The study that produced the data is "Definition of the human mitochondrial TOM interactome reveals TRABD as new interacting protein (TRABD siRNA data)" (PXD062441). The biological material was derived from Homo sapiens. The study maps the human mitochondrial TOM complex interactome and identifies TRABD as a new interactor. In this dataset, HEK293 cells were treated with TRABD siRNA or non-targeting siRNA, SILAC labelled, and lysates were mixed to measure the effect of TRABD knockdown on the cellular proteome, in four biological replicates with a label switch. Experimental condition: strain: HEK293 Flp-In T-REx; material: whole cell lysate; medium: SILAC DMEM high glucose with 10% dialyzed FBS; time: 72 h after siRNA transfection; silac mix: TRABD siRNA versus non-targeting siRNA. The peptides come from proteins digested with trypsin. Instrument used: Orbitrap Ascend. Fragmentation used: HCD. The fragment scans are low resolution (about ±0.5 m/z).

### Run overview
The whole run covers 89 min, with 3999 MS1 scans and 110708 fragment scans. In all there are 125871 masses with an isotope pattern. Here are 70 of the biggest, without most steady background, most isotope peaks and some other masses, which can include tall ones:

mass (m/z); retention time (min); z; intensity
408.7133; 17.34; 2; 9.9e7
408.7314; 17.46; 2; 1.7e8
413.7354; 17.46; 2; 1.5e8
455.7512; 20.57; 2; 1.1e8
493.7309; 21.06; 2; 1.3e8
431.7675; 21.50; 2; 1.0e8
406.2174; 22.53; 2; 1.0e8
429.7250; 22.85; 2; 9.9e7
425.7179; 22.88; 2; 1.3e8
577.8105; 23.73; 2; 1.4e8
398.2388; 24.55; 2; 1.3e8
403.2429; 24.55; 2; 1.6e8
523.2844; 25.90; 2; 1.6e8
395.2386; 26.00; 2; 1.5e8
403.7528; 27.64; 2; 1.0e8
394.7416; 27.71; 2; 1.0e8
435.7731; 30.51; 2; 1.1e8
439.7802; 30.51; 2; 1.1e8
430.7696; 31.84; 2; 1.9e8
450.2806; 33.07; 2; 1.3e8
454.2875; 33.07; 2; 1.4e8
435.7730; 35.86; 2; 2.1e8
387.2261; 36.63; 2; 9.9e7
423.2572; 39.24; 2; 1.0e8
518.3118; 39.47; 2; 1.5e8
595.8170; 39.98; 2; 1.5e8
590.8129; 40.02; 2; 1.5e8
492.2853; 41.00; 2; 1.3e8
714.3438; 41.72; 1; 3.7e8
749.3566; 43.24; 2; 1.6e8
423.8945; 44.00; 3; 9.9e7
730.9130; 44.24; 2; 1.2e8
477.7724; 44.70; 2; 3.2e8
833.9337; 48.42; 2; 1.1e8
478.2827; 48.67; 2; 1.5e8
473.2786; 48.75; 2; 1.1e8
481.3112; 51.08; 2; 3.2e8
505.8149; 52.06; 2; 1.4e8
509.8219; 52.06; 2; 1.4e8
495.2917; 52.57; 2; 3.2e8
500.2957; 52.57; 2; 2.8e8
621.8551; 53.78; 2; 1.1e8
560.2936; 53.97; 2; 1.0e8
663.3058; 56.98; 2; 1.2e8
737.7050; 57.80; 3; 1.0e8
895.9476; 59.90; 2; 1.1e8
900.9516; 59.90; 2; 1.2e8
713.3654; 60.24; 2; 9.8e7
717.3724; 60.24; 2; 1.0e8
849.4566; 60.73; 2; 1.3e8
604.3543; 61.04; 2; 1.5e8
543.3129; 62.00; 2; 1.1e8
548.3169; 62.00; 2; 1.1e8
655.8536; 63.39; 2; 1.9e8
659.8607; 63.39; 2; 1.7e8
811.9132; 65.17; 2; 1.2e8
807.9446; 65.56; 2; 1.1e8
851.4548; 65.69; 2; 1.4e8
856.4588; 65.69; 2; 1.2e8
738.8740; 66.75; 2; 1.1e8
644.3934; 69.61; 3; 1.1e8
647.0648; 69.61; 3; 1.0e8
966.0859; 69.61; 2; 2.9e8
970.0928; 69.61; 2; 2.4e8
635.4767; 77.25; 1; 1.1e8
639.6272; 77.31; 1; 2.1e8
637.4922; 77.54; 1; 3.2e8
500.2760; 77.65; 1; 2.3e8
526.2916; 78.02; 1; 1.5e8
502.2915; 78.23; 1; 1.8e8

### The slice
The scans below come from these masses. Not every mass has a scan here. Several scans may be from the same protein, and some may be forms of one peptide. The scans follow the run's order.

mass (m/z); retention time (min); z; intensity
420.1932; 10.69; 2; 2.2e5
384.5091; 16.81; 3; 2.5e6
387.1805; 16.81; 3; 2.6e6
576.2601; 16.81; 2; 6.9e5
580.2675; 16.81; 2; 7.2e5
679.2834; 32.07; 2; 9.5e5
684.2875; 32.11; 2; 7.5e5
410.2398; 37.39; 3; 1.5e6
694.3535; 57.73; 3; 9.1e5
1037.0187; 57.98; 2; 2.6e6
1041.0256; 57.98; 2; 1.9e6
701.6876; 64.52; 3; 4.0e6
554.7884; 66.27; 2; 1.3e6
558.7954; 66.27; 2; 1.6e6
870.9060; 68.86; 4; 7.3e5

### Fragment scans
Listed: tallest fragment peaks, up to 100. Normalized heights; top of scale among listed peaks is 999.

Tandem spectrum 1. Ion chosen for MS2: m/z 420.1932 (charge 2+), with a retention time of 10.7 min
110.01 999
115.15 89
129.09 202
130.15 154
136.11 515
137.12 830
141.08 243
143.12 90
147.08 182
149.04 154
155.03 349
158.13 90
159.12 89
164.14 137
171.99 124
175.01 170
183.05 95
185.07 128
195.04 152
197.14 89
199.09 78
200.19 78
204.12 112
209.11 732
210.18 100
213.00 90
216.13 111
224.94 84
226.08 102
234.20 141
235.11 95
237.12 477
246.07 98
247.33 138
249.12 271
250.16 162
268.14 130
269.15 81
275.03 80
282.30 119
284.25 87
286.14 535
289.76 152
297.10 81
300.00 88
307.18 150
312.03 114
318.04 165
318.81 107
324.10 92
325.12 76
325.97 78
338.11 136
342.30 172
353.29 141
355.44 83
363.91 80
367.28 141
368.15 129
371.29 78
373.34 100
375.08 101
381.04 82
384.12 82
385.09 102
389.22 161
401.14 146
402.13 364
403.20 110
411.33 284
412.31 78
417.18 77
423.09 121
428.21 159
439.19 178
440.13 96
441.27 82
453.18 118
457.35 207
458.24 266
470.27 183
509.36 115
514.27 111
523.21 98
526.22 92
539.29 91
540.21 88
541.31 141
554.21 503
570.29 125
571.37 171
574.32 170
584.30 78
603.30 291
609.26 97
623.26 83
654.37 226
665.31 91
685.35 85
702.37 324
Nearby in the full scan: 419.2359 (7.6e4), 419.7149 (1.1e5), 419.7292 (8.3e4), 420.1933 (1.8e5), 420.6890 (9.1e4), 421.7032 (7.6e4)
Annotation: {"y1": 155.03, "y2": 286.14, "y3": 401.14, "y5": 603.30, "y6": 702.37, "b2": 237.12, "b3": 324.10, "b4": 439.19, "b5": 554.21, "y1-H2O": 137.12, "y2-H2O": 268.14, "y3-NH3": 384.12, "a2": 209.11, "precursor-H2O²⁺": 411.33}
Proposed sequence: HVSDDMK[+8.0142]
Estimated probability: 0.99

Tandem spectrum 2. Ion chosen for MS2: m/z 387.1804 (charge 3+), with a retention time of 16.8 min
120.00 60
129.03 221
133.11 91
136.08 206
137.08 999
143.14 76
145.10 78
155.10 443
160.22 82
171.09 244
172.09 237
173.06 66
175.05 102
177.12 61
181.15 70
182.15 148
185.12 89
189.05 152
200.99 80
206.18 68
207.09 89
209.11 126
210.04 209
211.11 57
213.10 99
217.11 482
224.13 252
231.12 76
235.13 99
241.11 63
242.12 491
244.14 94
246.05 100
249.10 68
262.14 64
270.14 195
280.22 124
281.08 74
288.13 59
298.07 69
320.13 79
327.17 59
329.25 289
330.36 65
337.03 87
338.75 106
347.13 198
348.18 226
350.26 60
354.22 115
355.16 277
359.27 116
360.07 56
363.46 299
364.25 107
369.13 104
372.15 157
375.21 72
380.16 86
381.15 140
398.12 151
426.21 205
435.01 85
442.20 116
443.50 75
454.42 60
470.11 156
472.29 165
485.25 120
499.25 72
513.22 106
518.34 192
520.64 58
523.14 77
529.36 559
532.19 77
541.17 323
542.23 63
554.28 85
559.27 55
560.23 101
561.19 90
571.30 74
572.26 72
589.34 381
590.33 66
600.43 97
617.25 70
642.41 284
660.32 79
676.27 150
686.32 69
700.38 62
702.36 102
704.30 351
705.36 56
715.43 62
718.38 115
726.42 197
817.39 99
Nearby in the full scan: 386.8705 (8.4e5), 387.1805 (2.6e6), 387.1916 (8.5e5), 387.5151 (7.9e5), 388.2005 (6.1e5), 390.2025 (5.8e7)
Annotation: {"y1": 155.10, "y2": 242.12, "y3": 355.16, "y4": 518.34, "y5": 589.34, "y6": 726.42, "y8²⁺": 472.29, "b2": 217.11, "y1-H2O": 137.08, "y2-H2O": 224.13, "a2": 189.05, "immonium Y": 136.08, "y5 iso1": 590.33}
Proposed sequence: TDGC[+57.0215]HAYLSK[+8.0142]
Estimated probability: 0.99

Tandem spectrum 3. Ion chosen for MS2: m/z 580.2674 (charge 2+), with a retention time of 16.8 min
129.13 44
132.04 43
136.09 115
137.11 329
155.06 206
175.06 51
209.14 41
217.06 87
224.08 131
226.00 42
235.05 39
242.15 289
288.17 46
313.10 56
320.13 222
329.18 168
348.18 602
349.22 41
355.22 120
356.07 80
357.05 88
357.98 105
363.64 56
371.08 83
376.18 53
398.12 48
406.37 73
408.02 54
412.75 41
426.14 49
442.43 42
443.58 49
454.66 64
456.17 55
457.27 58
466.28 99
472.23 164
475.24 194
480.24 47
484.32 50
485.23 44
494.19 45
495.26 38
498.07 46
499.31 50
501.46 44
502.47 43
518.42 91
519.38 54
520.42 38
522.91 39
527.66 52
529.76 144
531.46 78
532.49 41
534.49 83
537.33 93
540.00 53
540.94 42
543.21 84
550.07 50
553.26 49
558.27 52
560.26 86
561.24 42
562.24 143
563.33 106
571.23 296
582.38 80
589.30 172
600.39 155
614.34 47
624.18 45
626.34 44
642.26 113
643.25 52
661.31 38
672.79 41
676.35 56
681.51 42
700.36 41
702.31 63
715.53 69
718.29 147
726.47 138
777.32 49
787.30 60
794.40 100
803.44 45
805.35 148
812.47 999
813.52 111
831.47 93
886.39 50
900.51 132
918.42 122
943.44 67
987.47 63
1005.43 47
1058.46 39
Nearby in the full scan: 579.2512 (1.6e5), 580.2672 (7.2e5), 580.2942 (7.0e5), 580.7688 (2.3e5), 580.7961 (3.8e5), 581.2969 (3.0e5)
Same neutral mass as scan 2, in a different charge state and at about the same time. The peaks in common include scan 2's b2, y1, y2, y3, y4, y5, y6 and y8²⁺.
Annotation: {"y1": 155.06, "y2": 242.15, "y3": 355.22, "y4": 518.42, "y5": 589.30, "y6": 726.47, "y7": 886.39, "y8": 943.44, "y8²⁺": 472.23, "y9": 1058.46, "y9²⁺": 529.76, "b2": 217.06, "b5": 571.23, "b6": 642.26, "b7": 805.35, "b8": 918.42, "b9": 1005.43, "y1-H2O": 137.11, "y2-H2O": 224.08, "b5-H2O": 553.26, "b6-H2O": 624.18, "b7-H2O": 787.30, "b9-H2O": 987.47, "a5": 543.21, "a7": 777.32, "immonium Y": 136.09, "b6 iso1": 643.25}
Proposed sequence: TDGC[+57.0215]HAYLSK[+8.0142]
Estimated probability: 0.99

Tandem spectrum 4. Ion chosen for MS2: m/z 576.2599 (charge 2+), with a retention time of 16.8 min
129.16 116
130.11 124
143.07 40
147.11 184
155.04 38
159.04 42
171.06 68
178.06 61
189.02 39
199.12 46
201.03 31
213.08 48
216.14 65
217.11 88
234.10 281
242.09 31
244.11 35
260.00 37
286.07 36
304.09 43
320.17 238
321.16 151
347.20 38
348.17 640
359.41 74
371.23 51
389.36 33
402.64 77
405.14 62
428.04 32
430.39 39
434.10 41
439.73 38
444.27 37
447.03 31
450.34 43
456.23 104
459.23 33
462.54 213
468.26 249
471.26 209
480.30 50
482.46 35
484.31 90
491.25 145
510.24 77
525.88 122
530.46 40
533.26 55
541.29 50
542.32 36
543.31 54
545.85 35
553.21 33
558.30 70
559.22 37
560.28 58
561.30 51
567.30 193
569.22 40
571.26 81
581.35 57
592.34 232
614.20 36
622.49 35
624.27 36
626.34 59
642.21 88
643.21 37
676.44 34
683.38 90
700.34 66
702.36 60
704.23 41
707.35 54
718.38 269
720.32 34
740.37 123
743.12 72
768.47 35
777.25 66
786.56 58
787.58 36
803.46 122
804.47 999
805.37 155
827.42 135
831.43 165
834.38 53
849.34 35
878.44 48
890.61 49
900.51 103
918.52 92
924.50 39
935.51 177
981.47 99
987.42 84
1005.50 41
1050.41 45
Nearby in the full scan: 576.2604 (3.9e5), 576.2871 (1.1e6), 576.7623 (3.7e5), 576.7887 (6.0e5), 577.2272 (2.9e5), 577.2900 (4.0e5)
Compared with scan 2, the neutral mass is about 8.01 Da lighter. Shared peaks include that scan's b2. Moved by the same mass: scan 2's y1 to 147.11, y2 to 234.10, y3 to 347.20, y4 to 510.24, y5 to 581.35.
Annotation: {"y1": 147.11, "y2": 234.10, "y3": 347.20, "y4": 510.24, "y5": 581.35, "y6": 718.38, "y7": 878.44, "y8": 935.51, "y8²⁺": 468.26, "y9": 1050.41, "y9²⁺": 525.88, "b2": 217.11, "b4": 434.10, "b5": 571.26, "b6": 642.21, "b9": 1005.50, "y1-H2O": 129.16, "y1-NH3": 130.11, "y2-H2O": 216.14, "y6-H2O": 700.34, "b2-H2O": 199.12, "b5-H2O": 553.21, "b6-H2O": 624.27, "b9-H2O": 987.42, "a2": 189.02, "a6": 614.20, "a7": 777.25, "precursor-H2O²⁺": 567.30, "b6 iso1": 643.21}
Proposed sequence: TDGC[+57.0215]HAYLSK
Estimated probability: 0.99

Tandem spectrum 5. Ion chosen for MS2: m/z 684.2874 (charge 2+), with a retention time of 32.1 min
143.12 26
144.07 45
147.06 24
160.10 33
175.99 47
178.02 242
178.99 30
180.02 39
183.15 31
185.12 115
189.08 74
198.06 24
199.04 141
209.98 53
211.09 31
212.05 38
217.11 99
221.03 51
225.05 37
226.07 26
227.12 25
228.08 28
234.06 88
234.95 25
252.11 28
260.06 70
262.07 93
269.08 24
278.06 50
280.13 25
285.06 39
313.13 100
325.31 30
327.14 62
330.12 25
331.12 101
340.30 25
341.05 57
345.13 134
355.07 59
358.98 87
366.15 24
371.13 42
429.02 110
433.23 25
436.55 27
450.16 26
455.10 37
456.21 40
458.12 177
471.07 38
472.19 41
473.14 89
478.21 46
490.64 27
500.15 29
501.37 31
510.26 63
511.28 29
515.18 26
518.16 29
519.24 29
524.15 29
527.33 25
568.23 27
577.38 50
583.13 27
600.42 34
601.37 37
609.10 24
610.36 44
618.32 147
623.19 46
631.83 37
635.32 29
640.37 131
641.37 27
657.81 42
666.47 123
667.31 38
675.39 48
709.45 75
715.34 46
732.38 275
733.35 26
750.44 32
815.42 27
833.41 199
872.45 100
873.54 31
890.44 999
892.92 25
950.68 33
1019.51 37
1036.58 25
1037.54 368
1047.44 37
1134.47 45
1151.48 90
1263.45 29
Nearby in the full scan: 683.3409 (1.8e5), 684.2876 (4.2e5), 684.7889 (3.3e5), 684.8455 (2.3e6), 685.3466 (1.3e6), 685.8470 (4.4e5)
Annotation: {"y1": 185.12, "y2": 345.13, "y3": 458.12, "y4": 618.32, "y5": 732.38, "y6": 833.41, "y7": 890.44, "y8": 1037.54, "y9": 1151.48, "b2": 217.11, "b3": 331.12, "b4": 478.21, "b7": 750.44, "y2-H2O": 327.14, "y4-NH3": 601.37, "y5-NH3": 715.34, "y6-H2O": 815.42, "y7-H2O": 872.45, "y8-H2O": 1019.51, "y9-NH3": 1134.47, "b2-H2O": 199.04, "b3-H2O": 313.13, "b5-NH3": 518.16, "a2": 189.08, "a4": 450.16, "y7-H2O iso1": 873.54}
Proposed sequence: DTNFGTNC[+57.0215]IC[+57.0215]R[+10.0083]
Estimated probability: 0.99

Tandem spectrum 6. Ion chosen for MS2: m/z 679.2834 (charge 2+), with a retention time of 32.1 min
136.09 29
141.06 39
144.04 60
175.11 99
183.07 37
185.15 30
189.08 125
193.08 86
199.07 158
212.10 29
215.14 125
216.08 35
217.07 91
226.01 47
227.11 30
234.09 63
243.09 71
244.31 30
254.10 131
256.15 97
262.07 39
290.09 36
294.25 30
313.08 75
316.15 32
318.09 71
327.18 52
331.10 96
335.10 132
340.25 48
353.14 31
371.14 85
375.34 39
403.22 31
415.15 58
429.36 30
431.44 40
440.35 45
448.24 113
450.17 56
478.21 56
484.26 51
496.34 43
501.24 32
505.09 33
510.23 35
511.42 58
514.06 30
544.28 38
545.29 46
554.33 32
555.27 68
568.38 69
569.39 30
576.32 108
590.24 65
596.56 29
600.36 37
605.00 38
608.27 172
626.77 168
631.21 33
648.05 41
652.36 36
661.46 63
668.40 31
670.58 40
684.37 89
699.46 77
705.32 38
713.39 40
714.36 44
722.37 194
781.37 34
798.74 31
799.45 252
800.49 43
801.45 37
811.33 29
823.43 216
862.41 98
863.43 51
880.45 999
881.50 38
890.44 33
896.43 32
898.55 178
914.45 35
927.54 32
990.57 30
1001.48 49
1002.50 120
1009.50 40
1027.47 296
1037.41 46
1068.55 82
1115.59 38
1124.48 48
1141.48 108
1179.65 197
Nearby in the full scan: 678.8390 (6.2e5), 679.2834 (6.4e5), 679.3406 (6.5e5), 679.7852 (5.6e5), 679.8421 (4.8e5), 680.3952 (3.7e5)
Compared with scan 5, the neutral mass is about 10.01 Da lighter. Shared peaks include scan 5's b2, b3 and b4. Shifted by that mass: that scan's y1 to 175.11, y2 to 335.10, y3 to 448.24, y4 to 608.27, y5 to 722.37.
Annotation: {"y1": 175.11, "y2": 335.10, "y3": 448.24, "y4": 608.27, "y5": 722.37, "y6": 823.43, "y7": 880.45, "y8": 1027.47, "y9": 1141.48, "b2": 217.07, "b3": 331.10, "b4": 478.21, "y2-NH3": 318.09, "y4-H2O": 590.24, "y5-NH3": 705.32, "y7-H2O": 862.41, "y8-H2O": 1009.50, "y9-NH3": 1124.48, "b2-H2O": 199.07, "b3-H2O": 313.08, "a2": 189.08, "a4": 450.17, "y7 iso1": 881.50}
Proposed sequence: DTNFGTNC[+57.0215]IC[+57.0215]R
Estimated probability: 0.99

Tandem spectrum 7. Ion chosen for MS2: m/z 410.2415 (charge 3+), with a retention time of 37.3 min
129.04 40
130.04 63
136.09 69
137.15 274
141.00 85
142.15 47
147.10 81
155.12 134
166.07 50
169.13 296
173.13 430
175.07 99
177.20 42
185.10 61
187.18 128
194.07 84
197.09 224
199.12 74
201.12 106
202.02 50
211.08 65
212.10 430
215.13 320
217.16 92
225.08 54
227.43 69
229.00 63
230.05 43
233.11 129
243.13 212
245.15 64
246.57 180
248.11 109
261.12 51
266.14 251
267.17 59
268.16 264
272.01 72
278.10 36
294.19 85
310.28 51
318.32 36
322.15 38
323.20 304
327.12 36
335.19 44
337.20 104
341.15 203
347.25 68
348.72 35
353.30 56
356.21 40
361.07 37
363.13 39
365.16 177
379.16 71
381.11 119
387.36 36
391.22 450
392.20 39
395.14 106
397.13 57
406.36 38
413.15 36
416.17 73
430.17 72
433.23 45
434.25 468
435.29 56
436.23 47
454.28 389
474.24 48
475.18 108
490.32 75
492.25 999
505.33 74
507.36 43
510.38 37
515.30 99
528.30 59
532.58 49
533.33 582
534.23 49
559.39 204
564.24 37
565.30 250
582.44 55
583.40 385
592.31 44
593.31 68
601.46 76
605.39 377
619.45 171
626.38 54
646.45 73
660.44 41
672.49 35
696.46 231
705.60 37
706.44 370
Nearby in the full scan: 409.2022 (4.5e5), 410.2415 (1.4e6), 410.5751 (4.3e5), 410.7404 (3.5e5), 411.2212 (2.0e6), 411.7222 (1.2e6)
Annotation: {"y1": 155.12, "y2": 212.10, "y3": 341.15, "y4": 454.28, "y5": 583.40, "y6": 696.46, "b2": 266.14, "b3": 363.13, "b4": 434.25, "b5": 533.33, "b6": 646.45, "y1-H2O": 137.15, "y5-H2O": 565.30, "b2-H2O": 248.11, "b5-H2O": 515.30, "a3": 335.19, "b4 iso1": 435.29, "b5 iso1": 534.23}
Proposed sequence: K[+8.0142]EPAVLELEGK[+8.0142]
Estimated probability: 0.99

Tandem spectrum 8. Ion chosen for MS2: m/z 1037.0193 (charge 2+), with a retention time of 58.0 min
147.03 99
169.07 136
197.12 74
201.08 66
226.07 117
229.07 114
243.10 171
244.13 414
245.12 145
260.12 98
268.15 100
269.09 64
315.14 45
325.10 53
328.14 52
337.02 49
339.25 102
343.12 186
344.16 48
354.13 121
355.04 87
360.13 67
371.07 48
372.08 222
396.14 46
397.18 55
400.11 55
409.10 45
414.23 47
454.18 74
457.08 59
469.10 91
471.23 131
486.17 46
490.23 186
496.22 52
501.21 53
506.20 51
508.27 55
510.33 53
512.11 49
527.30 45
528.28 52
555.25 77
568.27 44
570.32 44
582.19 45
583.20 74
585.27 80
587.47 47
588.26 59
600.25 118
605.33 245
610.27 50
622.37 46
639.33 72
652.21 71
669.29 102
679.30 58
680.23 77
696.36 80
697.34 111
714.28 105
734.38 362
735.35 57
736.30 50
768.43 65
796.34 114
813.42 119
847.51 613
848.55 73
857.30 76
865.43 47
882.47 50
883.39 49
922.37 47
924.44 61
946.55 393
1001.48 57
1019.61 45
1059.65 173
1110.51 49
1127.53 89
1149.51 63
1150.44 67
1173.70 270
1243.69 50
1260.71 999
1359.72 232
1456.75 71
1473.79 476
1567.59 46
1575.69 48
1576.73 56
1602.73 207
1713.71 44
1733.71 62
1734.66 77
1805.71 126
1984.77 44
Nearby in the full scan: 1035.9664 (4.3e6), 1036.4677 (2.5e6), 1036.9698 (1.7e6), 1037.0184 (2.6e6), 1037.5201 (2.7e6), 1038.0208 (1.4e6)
Annotation: {"y1": 147.03, "y2": 260.12, "y4": 490.23, "y5": 605.33, "y6": 734.38, "y7": 847.51, "y8": 946.55, "y9": 1059.65, "y10": 1173.70, "y11": 1260.71, "y12": 1359.72, "y13": 1473.79, "y14": 1602.73, "b2": 229.07, "b3": 343.12, "b4": 471.23, "b5": 600.25, "b6": 714.28, "b7": 813.42, "b10": 1127.53, "y2-NH3": 243.10, "y5-NH3": 588.26, "y11-NH3": 1243.69, "y13-NH3": 1456.75, "b3-H2O": 325.10, "b4-NH3": 454.18, "b5-H2O": 582.19, "b5-NH3": 583.20, "b6-H2O": 696.36, "b6-NH3": 697.34, "b7-NH3": 796.34, "b8-H2O": 882.47, "b10-NH3": 1110.51, "a2": 201.08, "a3": 315.14, "y6 iso1": 735.35, "y7 iso1": 848.55}
Proposed sequence: VENQENVSNLVIEDTELK
Estimated probability: 0.99

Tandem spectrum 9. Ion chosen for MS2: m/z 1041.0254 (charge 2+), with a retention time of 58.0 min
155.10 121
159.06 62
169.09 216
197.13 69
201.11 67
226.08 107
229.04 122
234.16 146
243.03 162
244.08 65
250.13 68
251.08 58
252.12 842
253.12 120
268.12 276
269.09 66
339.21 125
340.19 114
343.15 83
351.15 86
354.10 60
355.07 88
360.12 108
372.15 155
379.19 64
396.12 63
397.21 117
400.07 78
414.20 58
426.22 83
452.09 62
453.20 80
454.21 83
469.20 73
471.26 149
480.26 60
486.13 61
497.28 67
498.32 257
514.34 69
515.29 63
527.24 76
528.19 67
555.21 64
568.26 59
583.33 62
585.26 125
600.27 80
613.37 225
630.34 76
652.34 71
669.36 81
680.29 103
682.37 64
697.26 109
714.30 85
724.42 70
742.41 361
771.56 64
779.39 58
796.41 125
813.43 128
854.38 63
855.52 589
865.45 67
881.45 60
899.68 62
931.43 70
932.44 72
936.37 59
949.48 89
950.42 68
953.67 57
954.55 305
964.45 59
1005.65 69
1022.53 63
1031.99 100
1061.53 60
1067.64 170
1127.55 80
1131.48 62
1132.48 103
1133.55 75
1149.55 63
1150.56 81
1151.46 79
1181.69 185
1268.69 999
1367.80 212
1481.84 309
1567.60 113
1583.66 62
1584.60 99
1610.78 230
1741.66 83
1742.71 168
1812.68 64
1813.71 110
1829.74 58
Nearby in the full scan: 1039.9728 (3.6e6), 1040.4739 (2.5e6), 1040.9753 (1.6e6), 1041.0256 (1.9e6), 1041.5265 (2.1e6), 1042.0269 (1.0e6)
Compared with scan 8, the neutral mass is about 8.01 Da heavier. Shared peaks include scan 8's b2, b3, b4, b5, b6, b7 and b10. Shifted by that mass: that scan's y1 to 155.10, y2 to 268.12, y4 to 498.32, y5 to 613.37, y6 to 742.41.
Annotation: {"y1": 155.10, "y2": 268.12, "y3": 397.21, "y4": 498.32, "y5": 613.37, "y6": 742.41, "y7": 855.52, "y8": 954.55, "y9": 1067.64, "y10": 1181.69, "y11": 1268.69, "y12": 1367.80, "y13": 1481.84, "y14": 1610.78, "b2": 229.04, "b3": 343.15, "b4": 471.26, "b5": 600.27, "b6": 714.30, "b7": 813.43, "b10": 1127.55, "b14": 1583.66, "y3-H2O": 379.19, "y4-H2O": 480.26, "y6-H2O": 724.42, "b4-H2O": 453.20, "b4-NH3": 454.21, "b5-NH3": 583.33, "b6-NH3": 697.26, "b7-NH3": 796.41, "a2": 201.11, "precursor-H2O²⁺": 1031.99}
Proposed sequence: VENQENVSNLVIEDTELK[+8.0142]
Estimated probability: 0.99

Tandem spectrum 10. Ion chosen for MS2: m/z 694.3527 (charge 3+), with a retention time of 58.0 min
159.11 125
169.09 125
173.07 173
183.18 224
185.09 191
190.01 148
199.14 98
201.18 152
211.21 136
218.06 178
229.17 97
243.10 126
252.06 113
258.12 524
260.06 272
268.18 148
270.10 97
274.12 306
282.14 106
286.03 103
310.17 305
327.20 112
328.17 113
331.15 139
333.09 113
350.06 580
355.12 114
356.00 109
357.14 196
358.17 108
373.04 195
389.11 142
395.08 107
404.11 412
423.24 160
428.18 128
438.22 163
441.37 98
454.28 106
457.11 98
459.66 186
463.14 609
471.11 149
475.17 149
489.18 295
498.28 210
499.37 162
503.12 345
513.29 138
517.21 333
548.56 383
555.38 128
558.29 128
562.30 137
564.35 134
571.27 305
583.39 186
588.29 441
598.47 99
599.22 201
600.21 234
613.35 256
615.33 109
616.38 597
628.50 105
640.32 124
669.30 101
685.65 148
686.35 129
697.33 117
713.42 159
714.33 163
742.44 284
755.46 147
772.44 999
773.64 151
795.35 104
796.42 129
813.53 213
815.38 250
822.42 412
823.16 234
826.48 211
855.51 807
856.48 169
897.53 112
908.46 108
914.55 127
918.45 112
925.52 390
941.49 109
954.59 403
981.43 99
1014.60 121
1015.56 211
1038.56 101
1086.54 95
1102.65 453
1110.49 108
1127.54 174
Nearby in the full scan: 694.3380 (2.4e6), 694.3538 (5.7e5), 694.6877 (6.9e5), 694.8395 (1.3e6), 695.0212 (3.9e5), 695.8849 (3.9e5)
The same neutral mass as scan 9, in a different charge state and at about the same time. The peaks in common include that scan's b6, b10, y2, y4, y5, y6, y7 and y8.
Annotation: {"y2": 268.18, "y4": 498.28, "y5": 613.35, "y6": 742.44, "y7": 855.51, "y8": 954.59, "b2": 229.17, "b5": 600.21, "b6": 714.33, "b10": 1127.54, "b10²⁺": 564.35, "b4-NH3": 454.28, "b6-NH3": 697.33, "b7-NH3": 796.42, "a2": 201.18, "y7 iso1": 856.48}
Proposed sequence: VENQENVSNLVIEDTELK[+8.0142]
Estimated probability: 0.99

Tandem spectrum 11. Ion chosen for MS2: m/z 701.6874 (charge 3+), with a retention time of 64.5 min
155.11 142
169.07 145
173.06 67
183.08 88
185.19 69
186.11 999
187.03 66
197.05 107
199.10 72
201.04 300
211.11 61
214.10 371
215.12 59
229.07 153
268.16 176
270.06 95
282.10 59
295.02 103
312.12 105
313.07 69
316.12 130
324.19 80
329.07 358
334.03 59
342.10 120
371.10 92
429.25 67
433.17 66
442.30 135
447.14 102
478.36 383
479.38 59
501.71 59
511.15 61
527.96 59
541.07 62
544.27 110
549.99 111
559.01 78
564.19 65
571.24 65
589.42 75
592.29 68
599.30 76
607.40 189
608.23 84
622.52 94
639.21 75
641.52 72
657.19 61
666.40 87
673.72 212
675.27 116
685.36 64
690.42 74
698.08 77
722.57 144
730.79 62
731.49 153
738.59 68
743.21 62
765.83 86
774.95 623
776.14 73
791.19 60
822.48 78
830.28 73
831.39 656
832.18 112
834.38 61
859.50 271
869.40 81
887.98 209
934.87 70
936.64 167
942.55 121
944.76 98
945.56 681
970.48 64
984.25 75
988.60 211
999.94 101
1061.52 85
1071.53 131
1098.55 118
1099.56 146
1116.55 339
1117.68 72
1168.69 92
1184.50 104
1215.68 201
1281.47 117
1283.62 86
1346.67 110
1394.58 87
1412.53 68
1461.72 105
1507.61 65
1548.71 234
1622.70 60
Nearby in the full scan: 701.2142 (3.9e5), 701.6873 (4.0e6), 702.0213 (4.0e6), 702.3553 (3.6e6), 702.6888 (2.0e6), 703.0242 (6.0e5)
Annotation: {"y1": 155.11, "y2": 268.16, "y4": 478.36, "y5": 607.40, "y7": 859.50, "y8": 988.60, "y9": 1116.55, "y9²⁺": 559.01, "y10": 1215.68, "y11": 1346.67, "y11²⁺": 673.72, "y12": 1461.72, "y12²⁺": 731.49, "y13": 1548.71, "y13²⁺": 774.95, "y14²⁺": 831.39, "y15²⁺": 887.98, "y16²⁺": 945.56, "b2": 214.10, "b3": 329.07, "b4": 442.30, "y5-H2O": 589.42, "y9-NH3": 1099.56, "y10-H2O²⁺": 599.30, "y13-H2O²⁺": 765.83, "y14-H2O²⁺": 822.48, "y16-H2O²⁺": 936.64, "b2-NH3": 197.05, "b3-NH3": 312.12, "a2": 186.11, "y6 or y12-H2O²⁺": 722.57, "y9-H2O or b10-NH3": 1098.55, "y4 iso1": 479.38, "y9 iso1": 1117.68}
Proposed sequence: NVDLLSDMVQEHDEPILK[+8.0142]
Estimated probability: 0.99

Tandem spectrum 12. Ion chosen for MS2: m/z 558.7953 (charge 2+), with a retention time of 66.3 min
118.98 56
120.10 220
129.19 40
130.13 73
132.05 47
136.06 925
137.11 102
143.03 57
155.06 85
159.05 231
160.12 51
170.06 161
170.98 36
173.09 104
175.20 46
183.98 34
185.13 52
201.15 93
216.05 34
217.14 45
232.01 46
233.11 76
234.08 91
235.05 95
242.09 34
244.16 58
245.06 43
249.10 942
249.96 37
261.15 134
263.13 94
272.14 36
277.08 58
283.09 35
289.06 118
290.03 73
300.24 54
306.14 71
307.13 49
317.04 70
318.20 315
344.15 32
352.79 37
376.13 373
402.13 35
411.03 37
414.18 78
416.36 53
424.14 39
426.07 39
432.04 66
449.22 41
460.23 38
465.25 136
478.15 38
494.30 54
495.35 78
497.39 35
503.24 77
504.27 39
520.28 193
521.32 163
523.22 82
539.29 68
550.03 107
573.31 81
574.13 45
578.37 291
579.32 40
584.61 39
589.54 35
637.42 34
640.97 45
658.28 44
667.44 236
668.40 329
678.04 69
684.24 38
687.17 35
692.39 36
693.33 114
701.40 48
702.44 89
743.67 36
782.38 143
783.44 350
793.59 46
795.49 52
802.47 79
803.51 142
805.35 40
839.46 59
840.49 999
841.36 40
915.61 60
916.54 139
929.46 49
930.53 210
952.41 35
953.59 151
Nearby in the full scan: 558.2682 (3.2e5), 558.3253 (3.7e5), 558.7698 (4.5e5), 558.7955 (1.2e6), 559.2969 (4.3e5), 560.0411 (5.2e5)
Annotation: {"y1": 155.06, "y2": 318.20, "y3": 465.25, "y4": 578.37, "y5": 693.33, "y6": 840.49, "y7": 953.59, "b2": 277.08, "b3": 424.14, "b4": 539.29, "a2": 249.10, "precursor-H2O²⁺": 550.03, "immonium F": 120.10, "y4 iso1": 579.32, "y6 iso1": 841.36}
Proposed sequence: YIFDLFYK[+8.0142]
Estimated probability: 0.99

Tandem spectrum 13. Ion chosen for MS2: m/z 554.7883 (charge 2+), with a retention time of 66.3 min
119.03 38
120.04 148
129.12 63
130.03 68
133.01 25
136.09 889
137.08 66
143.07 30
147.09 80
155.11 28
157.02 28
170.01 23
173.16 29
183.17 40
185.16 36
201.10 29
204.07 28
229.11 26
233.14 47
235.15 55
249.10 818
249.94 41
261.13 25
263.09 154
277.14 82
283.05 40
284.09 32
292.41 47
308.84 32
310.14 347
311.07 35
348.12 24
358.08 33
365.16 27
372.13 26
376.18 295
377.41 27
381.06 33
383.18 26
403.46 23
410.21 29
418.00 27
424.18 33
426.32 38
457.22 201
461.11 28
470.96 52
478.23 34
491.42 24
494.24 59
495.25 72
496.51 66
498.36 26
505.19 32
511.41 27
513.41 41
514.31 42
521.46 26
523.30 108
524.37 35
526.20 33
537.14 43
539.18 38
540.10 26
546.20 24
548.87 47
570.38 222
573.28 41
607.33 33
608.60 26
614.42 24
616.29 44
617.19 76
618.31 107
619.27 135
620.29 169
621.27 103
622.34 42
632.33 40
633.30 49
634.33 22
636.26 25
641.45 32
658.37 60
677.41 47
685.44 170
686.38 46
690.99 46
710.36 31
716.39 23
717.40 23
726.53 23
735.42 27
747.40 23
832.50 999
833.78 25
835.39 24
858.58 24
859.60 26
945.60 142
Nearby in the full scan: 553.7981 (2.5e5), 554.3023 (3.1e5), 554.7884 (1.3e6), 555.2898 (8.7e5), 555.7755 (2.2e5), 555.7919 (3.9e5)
Against scan 12, this peptide measures about 8.01 Da lighter. Shared peaks include scan 12's b2, b3 and b4. Moved by the same mass: scan 12's y1 to 147.09, y2 to 310.14, y3 to 457.22, y4 to 570.38, y5 to 685.44.
Annotation: {"y1": 147.09, "y2": 310.14, "y3": 457.22, "y4": 570.38, "y5": 685.44, "y6": 832.50, "y7": 945.60, "b2": 277.14, "b3": 424.18, "b4": 539.18, "y1-H2O": 129.12, "a2": 249.10, "immonium F": 120.04, "y5 iso1": 686.38}
Proposed sequence: YIFDLFYK
Estimated probability: 0.99

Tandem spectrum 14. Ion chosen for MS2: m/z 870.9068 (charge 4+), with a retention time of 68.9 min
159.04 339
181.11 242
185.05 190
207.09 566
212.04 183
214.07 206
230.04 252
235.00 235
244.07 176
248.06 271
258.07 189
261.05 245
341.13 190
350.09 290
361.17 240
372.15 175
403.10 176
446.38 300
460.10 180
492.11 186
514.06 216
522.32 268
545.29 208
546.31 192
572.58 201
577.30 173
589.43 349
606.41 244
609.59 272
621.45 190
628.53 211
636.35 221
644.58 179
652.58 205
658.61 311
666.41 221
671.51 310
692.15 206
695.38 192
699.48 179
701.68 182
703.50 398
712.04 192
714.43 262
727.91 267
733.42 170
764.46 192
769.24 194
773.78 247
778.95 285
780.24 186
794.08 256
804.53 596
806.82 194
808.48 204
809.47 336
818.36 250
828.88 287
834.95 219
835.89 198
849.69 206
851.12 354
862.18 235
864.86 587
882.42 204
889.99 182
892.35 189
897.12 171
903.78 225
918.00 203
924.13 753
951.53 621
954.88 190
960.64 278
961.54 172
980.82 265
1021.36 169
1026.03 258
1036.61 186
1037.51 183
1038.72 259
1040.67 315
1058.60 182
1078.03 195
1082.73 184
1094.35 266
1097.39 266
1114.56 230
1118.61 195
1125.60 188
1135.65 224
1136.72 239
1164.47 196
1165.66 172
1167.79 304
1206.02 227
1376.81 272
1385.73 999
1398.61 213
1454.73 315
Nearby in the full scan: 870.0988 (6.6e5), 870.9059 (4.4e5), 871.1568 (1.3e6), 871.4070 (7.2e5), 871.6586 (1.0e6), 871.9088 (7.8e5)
Annotation: {"y2": 248.06, "y3": 361.17, "y5": 589.43, "y6": 703.50, "y7": 804.53, "y8": 951.53, "y9": 1114.56, "y12": 1454.73, "y16²⁺": 1036.61, "b2": 235.00, "b3": 350.09, "b6": 606.41, "b11": 1167.79, "b14²⁺": 778.95, "a2": 207.09}
Proposed sequence: FSDAGQPMSFVLEFH[+57.0215]FEPNEYFTNEVLTK
Estimated probability: 0.40
Other candidates: FSDAGQPM[+57.0215]SFVLEFHFEPNEYFTNEVLTK (prob. 0.15); FSDAGQPMSFVLEFHFE[+57.0215]PNEYFTNEVLTK (prob. 0.10); another sequence or form (prob. 0.35)
Too few site-determining ions to place the modification firmly.

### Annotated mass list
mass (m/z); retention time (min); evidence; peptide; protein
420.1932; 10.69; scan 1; HVSDDMK[+8.0142]; CAP1
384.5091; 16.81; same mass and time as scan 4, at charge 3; TDGC[+57.0215]HAYLSK; CAP1
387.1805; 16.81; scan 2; TDGC[+57.0215]HAYLSK[+8.0142]; CAP1
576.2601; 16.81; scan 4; TDGC[+57.0215]HAYLSK; CAP1
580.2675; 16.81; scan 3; TDGC[+57.0215]HAYLSK[+8.0142]; CAP1
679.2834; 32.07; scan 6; DTNFGTNC[+57.0215]IC[+57.0215]R; BUD31
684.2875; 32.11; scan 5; DTNFGTNC[+57.0215]IC[+57.0215]R[+10.0083]; BUD31
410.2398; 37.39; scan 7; K[+8.0142]EPAVLELEGK[+8.0142]; CAP1
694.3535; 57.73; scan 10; VENQENVSNLVIEDTELK[+8.0142]; CAP1
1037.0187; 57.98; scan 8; VENQENVSNLVIEDTELK; CAP1
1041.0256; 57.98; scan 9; VENQENVSNLVIEDTELK[+8.0142]; CAP1
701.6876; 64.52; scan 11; NVDLLSDMVQEHDEPILK[+8.0142]; NAP1L1
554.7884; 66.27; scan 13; YIFDLFYK; BUD31
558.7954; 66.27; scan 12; YIFDLFYK[+8.0142]; BUD31
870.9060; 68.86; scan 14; FSDAGQPMSFVLEFH[+57.0215]FEPNEYFTNEVLTK (only a guess); NAP1L1, if the peptide is right

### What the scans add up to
- Scans 1, 2, 3, 4, 7, 8, 9 and 10: 4 peptides of Adenylyl cyclase-associated protein 1 (CAP1, Q01518). These scans cover residues 273-279, 317-327, 331-348 and 413-422 of its 475 residues.
- Scans 5, 6, 12 and 13: 2 peptides of Protein BUD31 homolog (BUD31, P41223). These scans cover residues 59-66 and 110-120 of its 144 residues.